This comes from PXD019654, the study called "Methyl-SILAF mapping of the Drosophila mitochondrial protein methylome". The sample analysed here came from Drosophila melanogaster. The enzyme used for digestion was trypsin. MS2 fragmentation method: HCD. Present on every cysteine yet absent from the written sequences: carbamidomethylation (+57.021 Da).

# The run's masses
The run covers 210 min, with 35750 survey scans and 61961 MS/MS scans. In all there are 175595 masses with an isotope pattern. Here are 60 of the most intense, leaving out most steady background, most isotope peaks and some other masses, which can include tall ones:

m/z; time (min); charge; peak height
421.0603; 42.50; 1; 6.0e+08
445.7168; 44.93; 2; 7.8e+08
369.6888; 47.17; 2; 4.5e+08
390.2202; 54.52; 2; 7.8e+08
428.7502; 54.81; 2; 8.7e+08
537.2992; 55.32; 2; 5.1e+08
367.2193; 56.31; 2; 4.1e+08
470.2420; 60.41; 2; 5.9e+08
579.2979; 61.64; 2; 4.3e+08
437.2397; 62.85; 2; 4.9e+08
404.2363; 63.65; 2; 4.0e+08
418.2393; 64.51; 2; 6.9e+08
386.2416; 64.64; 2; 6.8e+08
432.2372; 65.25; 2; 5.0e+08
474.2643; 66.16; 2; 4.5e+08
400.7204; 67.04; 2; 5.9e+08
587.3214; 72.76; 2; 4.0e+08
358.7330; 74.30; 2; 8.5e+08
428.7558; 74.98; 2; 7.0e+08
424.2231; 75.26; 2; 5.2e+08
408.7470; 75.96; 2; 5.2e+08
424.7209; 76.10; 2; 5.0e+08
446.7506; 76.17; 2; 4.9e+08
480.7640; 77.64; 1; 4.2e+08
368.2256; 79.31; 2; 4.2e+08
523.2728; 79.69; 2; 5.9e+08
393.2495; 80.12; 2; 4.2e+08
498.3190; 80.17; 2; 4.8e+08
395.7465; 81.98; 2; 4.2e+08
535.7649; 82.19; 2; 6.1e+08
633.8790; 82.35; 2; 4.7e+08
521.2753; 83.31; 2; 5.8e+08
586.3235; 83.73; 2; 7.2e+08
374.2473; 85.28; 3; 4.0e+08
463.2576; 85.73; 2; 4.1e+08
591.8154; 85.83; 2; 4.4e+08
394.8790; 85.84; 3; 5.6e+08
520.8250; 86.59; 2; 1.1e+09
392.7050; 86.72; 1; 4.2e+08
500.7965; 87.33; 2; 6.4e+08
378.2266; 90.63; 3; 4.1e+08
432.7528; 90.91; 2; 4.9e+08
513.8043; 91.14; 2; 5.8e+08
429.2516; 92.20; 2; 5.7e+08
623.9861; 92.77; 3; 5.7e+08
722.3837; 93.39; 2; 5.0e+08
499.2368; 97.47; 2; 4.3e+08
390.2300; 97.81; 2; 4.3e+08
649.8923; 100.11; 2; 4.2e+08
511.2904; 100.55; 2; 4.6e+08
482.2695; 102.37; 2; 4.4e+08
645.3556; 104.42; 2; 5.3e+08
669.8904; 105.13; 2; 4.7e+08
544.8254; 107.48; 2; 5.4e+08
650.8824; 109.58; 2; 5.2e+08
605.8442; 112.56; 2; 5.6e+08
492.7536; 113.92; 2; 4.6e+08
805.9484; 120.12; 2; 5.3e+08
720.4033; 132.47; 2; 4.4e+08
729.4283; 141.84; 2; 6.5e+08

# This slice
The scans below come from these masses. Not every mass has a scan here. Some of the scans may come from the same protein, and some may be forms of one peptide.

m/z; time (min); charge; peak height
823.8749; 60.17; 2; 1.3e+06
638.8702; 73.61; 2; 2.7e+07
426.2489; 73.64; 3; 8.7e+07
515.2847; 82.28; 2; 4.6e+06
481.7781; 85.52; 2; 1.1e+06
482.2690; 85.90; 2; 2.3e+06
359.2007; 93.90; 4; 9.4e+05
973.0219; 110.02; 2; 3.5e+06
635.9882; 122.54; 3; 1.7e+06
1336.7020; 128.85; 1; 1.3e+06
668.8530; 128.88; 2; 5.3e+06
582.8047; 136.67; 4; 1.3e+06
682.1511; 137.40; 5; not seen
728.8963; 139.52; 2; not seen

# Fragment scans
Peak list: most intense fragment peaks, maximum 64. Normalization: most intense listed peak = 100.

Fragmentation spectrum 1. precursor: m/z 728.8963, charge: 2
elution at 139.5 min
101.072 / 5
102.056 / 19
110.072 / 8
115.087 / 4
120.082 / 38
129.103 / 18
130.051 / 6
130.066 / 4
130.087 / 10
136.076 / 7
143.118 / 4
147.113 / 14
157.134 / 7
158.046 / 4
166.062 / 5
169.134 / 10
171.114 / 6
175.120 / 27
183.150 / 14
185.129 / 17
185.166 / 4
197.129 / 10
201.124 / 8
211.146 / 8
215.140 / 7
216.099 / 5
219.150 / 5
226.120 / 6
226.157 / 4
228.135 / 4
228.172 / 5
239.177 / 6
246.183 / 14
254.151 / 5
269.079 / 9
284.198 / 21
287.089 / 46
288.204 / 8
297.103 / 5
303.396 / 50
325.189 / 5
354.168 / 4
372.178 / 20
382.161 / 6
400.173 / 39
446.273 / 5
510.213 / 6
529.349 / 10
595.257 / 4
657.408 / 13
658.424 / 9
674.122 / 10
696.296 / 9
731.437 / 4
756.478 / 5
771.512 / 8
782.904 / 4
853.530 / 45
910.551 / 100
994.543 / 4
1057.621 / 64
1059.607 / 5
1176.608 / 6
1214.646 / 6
ID: [Formyl]-EEIFGPVQQLIR - 0.85
Source protein: aldehyde dehydrogenase (NAD(+)) (Q4QPQ0)
Assigned peaks:
mz,ion
175.120,y1
288.204,y2
529.349,y4
657.408,y5
756.478,y6
853.530,y7
910.551,y8
1057.621,y9
158.046,b1
287.089,b2
400.173,b3
269.079,b2-H2O
382.161,b3-H2O
130.051,a1
372.178,a3
169.134,int PV-CO
197.129,int PV
228.135,int VQ
254.151,int GPV
325.189,int PVQ
101.072,imm Q
102.056,imm E
120.082,imm F

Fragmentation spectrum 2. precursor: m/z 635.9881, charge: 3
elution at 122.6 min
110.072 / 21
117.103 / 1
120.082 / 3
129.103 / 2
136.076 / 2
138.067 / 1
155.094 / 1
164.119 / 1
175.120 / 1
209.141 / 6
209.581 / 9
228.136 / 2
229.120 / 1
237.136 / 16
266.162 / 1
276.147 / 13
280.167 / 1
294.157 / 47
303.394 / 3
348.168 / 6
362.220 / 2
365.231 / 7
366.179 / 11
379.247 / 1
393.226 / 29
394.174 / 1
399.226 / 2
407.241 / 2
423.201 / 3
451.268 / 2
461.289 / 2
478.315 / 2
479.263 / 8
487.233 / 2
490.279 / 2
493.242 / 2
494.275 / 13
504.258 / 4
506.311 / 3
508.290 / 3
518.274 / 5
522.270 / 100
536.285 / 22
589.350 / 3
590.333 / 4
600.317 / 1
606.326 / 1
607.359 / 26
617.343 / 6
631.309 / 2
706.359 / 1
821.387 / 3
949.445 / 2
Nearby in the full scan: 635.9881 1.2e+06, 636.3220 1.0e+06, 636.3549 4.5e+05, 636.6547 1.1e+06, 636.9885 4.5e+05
ID: VQPTVFADVQDDMTIAR - 0.80
Source protein: aldehyde dehydrogenase (NAD(+)) (Q4QPQ0), if the peptide is right
Assigned peaks:
mz,ion
175.120,y1
706.359,y6
821.387,y7
949.445,y8
228.136,b2
120.082,imm F

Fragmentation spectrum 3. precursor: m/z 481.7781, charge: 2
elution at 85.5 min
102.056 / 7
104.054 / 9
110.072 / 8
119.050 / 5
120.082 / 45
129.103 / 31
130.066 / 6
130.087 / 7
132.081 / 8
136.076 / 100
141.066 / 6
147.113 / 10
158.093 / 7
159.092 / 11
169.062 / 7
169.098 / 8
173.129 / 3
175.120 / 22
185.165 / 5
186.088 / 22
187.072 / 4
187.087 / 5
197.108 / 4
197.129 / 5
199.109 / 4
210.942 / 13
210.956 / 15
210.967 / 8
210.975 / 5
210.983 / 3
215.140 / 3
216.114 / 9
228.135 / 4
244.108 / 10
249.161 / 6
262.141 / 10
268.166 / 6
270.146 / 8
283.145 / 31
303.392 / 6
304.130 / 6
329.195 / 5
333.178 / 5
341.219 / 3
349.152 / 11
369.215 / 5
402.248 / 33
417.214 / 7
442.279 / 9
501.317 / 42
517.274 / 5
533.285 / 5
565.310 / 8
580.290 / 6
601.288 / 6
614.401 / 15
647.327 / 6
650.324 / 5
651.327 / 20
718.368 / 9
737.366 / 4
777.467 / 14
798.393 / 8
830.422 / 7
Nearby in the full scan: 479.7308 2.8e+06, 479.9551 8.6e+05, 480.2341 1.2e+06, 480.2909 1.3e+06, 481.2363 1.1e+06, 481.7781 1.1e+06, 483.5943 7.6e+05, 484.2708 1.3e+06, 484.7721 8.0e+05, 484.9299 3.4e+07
ID: ANYIVGGLR - 0.99
Source protein: aldehyde dehydrogenase (NAD(+)) (Q4QPQ0)
Assigned peaks:
mz,ion
175.120,y1
402.248,y4
501.317,y5
614.401,y6
777.467,y7
186.088,b2
349.152,b3
169.062,b2-NH3
158.093,a2
228.135,int GGL
136.076,imm Y

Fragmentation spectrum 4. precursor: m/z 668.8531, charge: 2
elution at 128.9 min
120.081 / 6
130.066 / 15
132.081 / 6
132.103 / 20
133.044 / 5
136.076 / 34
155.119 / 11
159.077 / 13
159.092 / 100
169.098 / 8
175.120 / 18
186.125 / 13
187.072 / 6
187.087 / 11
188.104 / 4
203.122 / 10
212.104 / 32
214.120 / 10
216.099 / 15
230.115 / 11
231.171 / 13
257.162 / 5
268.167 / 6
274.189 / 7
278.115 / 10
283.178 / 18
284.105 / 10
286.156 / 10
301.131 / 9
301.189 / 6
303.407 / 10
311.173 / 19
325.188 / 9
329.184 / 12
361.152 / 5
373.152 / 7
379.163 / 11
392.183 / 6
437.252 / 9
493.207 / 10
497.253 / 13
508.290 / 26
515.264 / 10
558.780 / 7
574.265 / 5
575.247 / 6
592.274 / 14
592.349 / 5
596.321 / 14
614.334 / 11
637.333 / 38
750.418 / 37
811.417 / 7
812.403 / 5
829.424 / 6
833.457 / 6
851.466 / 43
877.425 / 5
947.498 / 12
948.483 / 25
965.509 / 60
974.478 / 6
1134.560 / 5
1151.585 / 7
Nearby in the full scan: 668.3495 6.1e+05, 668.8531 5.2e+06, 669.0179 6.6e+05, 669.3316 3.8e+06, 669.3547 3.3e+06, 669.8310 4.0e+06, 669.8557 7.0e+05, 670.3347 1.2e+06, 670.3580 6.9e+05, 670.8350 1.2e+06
ID: AGTVWVNTYNVL - 0.99
Source protein: aldehyde dehydrogenase (NAD(+)) (Q4QPQ0)
Assigned peaks:
mz,ion
132.103,y1
231.171,y2
230.115,b3
329.184,b4
515.264,b5
614.334,b6
829.424,b8
212.104,b3-H2O
311.173,b4-H2O
497.253,b5-H2O
596.321,b6-H2O
811.417,b8-H2O
812.403,b8-NH3
974.478,b9-H2O
301.189,a4
361.152,int NTY-H2O
379.163,int NTY
493.207,int NTYN
136.076,imm Y
159.092,imm W

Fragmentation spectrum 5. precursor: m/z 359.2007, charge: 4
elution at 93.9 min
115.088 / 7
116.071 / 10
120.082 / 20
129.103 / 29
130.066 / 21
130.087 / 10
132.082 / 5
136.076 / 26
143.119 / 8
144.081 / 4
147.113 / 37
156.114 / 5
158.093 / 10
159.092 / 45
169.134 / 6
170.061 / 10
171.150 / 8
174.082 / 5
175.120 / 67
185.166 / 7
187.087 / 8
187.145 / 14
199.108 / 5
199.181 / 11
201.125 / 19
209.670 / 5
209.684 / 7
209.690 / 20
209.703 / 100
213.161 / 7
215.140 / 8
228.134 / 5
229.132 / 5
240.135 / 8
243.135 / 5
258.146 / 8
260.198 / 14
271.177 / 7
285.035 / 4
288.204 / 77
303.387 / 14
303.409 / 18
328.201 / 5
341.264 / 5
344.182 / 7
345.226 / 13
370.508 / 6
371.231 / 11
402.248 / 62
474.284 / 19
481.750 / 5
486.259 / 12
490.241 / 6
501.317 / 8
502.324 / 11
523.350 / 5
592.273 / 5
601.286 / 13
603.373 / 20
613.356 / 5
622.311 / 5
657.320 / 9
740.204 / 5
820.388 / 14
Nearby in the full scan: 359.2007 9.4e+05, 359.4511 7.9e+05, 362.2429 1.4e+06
Relative to scan 3, the neutral mass is about 471.23 Da heavier. The peaks in common include scan 3's y1, y4 and y5. Moved by the same mass: that scan's b2 to 657.320 (b6 here), b3 to 820.388 (b7 here).
ID: DLDKANYIVGGLR - 0.99
Source protein: aldehyde dehydrogenase (NAD(+)) (Q4QPQ0)
Assigned peaks:
mz,ion
175.120,y1
288.204,y2
345.226,y3
402.248,y4
501.317,y5
657.320,b6
820.388,b7
158.093,y1-NH3
271.177,y2-NH3
328.201,y3-NH3
201.125,a2
228.134,int GGL
136.076,imm Y

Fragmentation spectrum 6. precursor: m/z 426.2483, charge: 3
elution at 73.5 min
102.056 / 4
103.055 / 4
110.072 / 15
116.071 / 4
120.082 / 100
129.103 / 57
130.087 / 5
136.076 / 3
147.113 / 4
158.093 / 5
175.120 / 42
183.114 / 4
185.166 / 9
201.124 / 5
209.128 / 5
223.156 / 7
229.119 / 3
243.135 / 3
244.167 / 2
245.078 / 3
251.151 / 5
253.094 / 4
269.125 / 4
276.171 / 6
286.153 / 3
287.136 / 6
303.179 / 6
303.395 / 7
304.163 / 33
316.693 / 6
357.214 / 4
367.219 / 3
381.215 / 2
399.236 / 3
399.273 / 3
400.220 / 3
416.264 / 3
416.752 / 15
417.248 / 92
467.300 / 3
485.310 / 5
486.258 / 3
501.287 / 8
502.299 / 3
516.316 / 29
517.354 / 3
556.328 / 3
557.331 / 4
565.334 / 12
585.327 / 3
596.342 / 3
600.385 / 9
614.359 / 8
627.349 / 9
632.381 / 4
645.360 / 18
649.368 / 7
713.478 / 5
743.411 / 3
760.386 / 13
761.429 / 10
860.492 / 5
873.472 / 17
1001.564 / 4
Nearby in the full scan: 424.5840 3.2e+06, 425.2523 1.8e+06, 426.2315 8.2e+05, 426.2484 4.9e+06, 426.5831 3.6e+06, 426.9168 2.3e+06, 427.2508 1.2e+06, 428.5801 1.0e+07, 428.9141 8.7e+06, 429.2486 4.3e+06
ID: FKKLDEVIER - 0.99
Source protein: aldehyde dehydrogenase (NAD(+)) (Q4QPQ0)
Assigned peaks:
mz,ion
175.120,y1
304.163,y2
417.248,y3
209.128,y3 2+
516.316,y4
645.360,y5
760.386,y6
873.472,y7
1001.564,y8
501.287,y8 2+
565.334,y9 2+
276.171,b2
517.354,b4
632.381,b5
316.693,b5 2+
761.429,b6
381.215,b6 2+
860.492,b7
158.093,y1-NH3
286.153,y2-H2O
287.136,y2-NH3
399.236,y3-H2O
400.220,y3-NH3
627.349,y5-H2O
556.328,y9-H2O 2+
743.411,b6-H2O
201.124,int LD-CO
229.119,int LD
243.135,int IE
245.078,int DE
357.214,int KLD
485.310,int KKLD
486.258,int KLDE
102.056,imm E
120.082,imm F

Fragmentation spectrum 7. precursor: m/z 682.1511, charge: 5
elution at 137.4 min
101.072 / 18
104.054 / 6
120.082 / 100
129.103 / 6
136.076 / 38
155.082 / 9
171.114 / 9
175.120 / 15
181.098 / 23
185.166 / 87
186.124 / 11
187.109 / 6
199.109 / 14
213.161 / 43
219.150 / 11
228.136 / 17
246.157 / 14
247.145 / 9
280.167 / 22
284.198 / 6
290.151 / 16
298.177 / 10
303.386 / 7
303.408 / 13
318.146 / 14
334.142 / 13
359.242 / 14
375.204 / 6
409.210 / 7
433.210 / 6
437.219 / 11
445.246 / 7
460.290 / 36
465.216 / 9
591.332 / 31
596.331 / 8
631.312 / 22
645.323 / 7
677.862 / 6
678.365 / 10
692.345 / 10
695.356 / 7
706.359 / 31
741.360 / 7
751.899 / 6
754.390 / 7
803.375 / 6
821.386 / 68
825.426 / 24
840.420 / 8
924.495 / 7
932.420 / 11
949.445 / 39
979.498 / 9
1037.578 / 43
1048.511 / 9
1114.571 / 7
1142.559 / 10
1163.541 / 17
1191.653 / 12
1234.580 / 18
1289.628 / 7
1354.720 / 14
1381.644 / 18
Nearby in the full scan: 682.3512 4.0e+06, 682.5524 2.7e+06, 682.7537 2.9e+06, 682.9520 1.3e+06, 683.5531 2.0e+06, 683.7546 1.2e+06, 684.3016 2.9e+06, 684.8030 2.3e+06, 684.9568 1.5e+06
ID: LVAGGSRPEGLPGYFVQPTVFADVQDDMTIAR - 0.99
Source protein: aldehyde dehydrogenase (NAD(+)) (Q4QPQ0)
Assigned peaks:
mz,ion
175.120,y1
246.157,y2
359.242,y3
460.290,y4
591.332,y5
706.359,y6
821.386,y7
949.445,y8
1048.511,y9
1163.541,y10
1234.580,y11
1381.644,y12
213.161,b2
284.198,b3
924.495,b10
1037.578,b11
1191.653,b13
596.331,b13 2+
1354.720,b14
677.862,b14 2+
803.375,y7-H2O
932.420,y8-NH3
185.166,a2
155.082,int PG
171.114,int VA
181.098,int PT-H2O
199.109,int PT
219.150,int FV-CO
228.136,int VQ
247.145,int FV
280.167,int PTV-H2O
298.177,int PTV
318.146,int PGY
334.142,int FAD
375.204,int FVQ
433.210,int VFAD
445.246,int PTVF
465.216,int PGYF
631.312,int PTVFAD
692.345,int PGYFVQ
101.072,imm Q
104.054,imm M
120.082,imm F
136.076,imm Y
678.365,b14 2+ 13C

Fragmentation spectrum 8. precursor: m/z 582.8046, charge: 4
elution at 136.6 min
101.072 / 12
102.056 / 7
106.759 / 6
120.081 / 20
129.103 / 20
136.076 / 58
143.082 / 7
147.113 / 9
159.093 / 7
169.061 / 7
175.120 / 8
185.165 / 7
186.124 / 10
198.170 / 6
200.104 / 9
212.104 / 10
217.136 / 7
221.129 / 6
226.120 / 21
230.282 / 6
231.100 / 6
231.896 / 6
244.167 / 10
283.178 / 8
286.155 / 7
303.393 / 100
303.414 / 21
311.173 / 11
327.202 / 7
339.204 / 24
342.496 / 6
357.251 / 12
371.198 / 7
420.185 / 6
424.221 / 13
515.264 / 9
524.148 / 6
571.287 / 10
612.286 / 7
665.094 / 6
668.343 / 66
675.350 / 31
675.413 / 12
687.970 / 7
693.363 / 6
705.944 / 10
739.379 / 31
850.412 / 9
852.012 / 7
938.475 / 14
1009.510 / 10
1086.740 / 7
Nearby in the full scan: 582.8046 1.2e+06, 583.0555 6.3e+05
ID: AGTVWVNTYNVLAAQAPFGGYK picked at isotope +1 - 0.85
Source protein: aldehyde dehydrogenase (NAD(+)) (Q4QPQ0)
Assigned peaks:
mz,ion
147.113,y1
424.221,y4
571.287,y5
668.343,y6
739.379,y7
938.475,y9
1009.510,y10
515.264,b5
129.103,y1-H2O
850.412,y8-NH3
212.104,b3-H2O
311.173,b4-H2O
101.072,a2
327.202,int NVL
120.081,imm F
136.076,imm Y
159.093,imm W

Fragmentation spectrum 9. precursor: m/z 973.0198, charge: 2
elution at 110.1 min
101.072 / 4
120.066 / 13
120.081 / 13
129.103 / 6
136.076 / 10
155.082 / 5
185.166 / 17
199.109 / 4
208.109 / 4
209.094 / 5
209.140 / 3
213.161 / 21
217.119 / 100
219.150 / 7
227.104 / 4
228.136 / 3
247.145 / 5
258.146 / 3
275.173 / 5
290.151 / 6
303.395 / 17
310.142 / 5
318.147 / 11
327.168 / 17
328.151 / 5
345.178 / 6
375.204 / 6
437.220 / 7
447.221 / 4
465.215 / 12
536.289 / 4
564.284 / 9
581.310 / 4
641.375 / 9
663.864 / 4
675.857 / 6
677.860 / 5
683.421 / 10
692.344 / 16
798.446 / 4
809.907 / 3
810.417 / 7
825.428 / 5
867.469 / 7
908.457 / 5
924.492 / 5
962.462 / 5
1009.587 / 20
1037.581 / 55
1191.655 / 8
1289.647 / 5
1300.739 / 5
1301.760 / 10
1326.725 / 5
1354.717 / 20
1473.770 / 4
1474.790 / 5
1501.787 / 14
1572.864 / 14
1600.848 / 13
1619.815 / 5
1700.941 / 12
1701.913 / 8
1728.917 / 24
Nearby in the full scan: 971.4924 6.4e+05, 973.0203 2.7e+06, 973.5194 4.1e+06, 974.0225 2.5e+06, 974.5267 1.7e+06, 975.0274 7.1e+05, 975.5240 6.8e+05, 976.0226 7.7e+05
Compared with scan 7, the neutral mass is about 1461.69 Da lighter. The peaks in common include that scan's b2, b10, b11, b13, b14 and b14 2+.
ID: LVAGGSRPEGLPGYFVQPT - 0.99
Source protein: aldehyde dehydrogenase (NAD(+)) (Q4QPQ0)
Assigned peaks:
mz,ion
120.066,y1
217.119,y2
345.178,y3
908.457,y8
213.161,b2
641.375,b7
867.469,b9
924.492,b10
1037.581,b11
1191.655,b13
1354.717,b14
677.860,b14 2+
1501.787,b15
1600.848,b16
1728.917,b17
199.109,y2-H2O
327.168,y3-H2O
328.151,y3-NH3
185.166,a2
1009.587,a11
1326.725,a14
1572.864,a16
155.082,int PG
209.094,int PE-H2O
219.150,int FV-CO
227.104,int PE
228.136,int VQ
247.145,int FV
318.147,int PGY
375.204,int FVQ
465.215,int PGYF
564.284,int PGYFV
692.344,int PGYFVQ
101.072,imm Q
120.081,imm F
136.076,imm Y

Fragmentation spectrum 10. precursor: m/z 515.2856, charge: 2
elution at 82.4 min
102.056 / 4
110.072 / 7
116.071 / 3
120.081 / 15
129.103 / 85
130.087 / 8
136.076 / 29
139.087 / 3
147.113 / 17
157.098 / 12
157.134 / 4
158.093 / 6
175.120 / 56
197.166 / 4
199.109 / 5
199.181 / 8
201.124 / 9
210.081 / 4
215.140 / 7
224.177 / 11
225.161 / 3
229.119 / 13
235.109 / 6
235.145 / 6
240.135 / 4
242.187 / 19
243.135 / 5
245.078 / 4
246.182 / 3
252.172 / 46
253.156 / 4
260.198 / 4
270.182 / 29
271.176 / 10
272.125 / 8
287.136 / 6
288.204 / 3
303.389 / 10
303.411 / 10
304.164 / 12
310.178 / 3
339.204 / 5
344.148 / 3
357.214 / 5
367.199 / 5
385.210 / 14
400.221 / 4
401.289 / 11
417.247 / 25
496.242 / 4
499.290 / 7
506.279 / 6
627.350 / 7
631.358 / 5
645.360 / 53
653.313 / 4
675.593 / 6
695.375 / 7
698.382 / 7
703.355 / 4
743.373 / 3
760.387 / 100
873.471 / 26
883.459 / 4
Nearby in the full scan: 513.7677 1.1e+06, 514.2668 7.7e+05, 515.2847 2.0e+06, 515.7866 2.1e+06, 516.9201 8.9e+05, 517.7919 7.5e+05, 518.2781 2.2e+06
Compared with scan 6, the neutral mass is about 247.17 Da lighter. Recurring here: that scan's y1, y2, y3, y5, y6 and y7. Moved by the same mass: that scan's b4 to 270.182 (b2 here), b5 to 385.210 (b3 here).
ID: [Formyl]-KLDEVIER - 0.90
Source protein: aldehyde dehydrogenase (NAD(+)) (Q4QPQ0)
Assigned peaks:
mz,ion
175.120,y1
304.164,y2
417.247,y3
645.360,y5
760.387,y6
873.471,y7
157.098,b1
270.182,b2
385.210,b3
158.093,y1-NH3
287.136,y2-NH3
400.221,y3-NH3
499.290,y4-NH3
627.350,y5-H2O
252.172,b2-H2O
253.156,b2-NH3
367.199,b3-H2O
496.242,b4-H2O
129.103,a1
242.187,a2
357.214,a3
506.279,p-H2O 2+
201.124,int LD-CO
215.140,int IE-CO
229.119,int LD
243.135,int IE
245.078,int DE
344.148,int DEV
102.056,imm E

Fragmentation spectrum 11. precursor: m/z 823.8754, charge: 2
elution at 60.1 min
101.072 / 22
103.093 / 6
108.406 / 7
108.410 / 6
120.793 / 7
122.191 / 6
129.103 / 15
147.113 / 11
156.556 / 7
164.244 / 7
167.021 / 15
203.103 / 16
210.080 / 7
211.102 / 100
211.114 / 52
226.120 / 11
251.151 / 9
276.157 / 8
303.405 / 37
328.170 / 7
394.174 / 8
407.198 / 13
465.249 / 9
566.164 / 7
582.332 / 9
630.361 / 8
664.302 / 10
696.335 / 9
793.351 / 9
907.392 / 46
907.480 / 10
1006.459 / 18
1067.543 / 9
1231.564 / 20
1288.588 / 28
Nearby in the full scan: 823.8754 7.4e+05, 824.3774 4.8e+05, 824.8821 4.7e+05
ID: TEQGPQVNEEQMEK - 0.99
Source protein: aldehyde dehydrogenase (NAD(+)) (Q4QPQ0)
Assigned peaks:
mz,ion
147.113,y1
276.157,y2
407.198,y3
664.302,y5
793.351,y6
907.392,y7
1006.459,y8
1231.564,y10
1288.588,y11
129.103,y1-H2O
203.103,a2
101.072,imm Q

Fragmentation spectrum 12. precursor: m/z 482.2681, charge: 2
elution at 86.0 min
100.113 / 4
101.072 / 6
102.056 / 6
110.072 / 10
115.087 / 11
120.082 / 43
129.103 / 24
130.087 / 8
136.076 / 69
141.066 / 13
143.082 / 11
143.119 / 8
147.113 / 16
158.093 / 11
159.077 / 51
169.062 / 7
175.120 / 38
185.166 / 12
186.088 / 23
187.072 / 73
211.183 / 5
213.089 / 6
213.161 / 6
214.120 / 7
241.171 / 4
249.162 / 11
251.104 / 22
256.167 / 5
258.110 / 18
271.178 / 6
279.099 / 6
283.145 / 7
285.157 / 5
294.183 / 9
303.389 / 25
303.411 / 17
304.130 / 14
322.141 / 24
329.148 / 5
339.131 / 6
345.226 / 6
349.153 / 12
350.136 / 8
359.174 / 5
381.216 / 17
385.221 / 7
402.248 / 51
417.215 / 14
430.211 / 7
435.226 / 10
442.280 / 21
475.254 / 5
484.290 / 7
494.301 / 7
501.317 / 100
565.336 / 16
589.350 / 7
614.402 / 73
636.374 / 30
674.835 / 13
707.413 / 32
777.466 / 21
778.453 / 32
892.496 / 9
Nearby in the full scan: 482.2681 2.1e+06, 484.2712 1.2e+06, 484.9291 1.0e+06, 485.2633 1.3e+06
Compared with scan 3, the neutral mass is about 0.98 Da heavier. Shared peaks include scan 3's y1, y4, y5, y6 and y7. Moved by the same mass: that scan's b2 to 187.072, b3 to 350.136.
ID: AN[Deamidated]YIVGGLR - 0.98
Source protein: aldehyde dehydrogenase (NAD(+)) (Q4QPQ0)
Assigned peaks:
mz,ion
175.120,y1
345.226,y3
402.248,y4
501.317,y5
614.402,y6
777.466,y7
892.496,y8
187.072,b2
350.136,b3
158.093,y1-NH3
271.178,y2-NH3
385.221,y4-NH3
484.290,y5-NH3
169.062,b2-H2O
159.077,a2
322.141,a3
185.166,int IV-CO
213.161,int IV
214.120,int VGG
251.104,int N[Deamidated]Y-CO
279.099,int N[Deamidated]Y
136.076,imm Y

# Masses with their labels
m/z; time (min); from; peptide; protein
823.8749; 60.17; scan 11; TEQGPQVNEEQMEK; aldehyde dehydrogenase (NAD(+)) (Q4QPQ0)
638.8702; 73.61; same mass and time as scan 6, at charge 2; FKKLDEVIER; aldehyde dehydrogenase (NAD(+)) (Q4QPQ0)
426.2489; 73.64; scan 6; FKKLDEVIER; aldehyde dehydrogenase (NAD(+)) (Q4QPQ0)
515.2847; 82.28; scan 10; [Formyl]-KLDEVIER; aldehyde dehydrogenase (NAD(+)) (Q4QPQ0)
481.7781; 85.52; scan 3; ANYIVGGLR; aldehyde dehydrogenase (NAD(+)) (Q4QPQ0)
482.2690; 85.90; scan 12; AN[Deamidated]YIVGGLR; aldehyde dehydrogenase (NAD(+)) (Q4QPQ0)
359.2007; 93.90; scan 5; DLDKANYIVGGLR; aldehyde dehydrogenase (NAD(+)) (Q4QPQ0)
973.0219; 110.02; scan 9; LVAGGSRPEGLPGYFVQPT; aldehyde dehydrogenase (NAD(+)) (Q4QPQ0)
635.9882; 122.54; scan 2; VQPTVFADVQDDMTIAR (uncertain); aldehyde dehydrogenase (NAD(+)) (Q4QPQ0), if the peptide is right
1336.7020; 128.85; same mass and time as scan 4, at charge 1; AGTVWVNTYNVL; aldehyde dehydrogenase (NAD(+)) (Q4QPQ0)
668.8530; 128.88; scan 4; AGTVWVNTYNVL; aldehyde dehydrogenase (NAD(+)) (Q4QPQ0)
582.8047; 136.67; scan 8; AGTVWVNTYNVLAAQAPFGGYK picked at isotope +1; aldehyde dehydrogenase (NAD(+)) (Q4QPQ0)
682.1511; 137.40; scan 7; LVAGGSRPEGLPGYFVQPTVFADVQDDMTIAR; aldehyde dehydrogenase (NAD(+)) (Q4QPQ0)
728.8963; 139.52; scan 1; [Formyl]-EEIFGPVQQLIR; aldehyde dehydrogenase (NAD(+)) (Q4QPQ0)

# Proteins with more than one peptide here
- Scans 1, 3, 4, 5, 6, 7, 8, 9, 10, 11 and 12: 10 peptides of aldehyde dehydrogenase (NAD(+)) (Q4QPQ0). These scans cover residues 401-414, 429-482 and 498-532 of its 563 residues. Scan 2 may belong here too.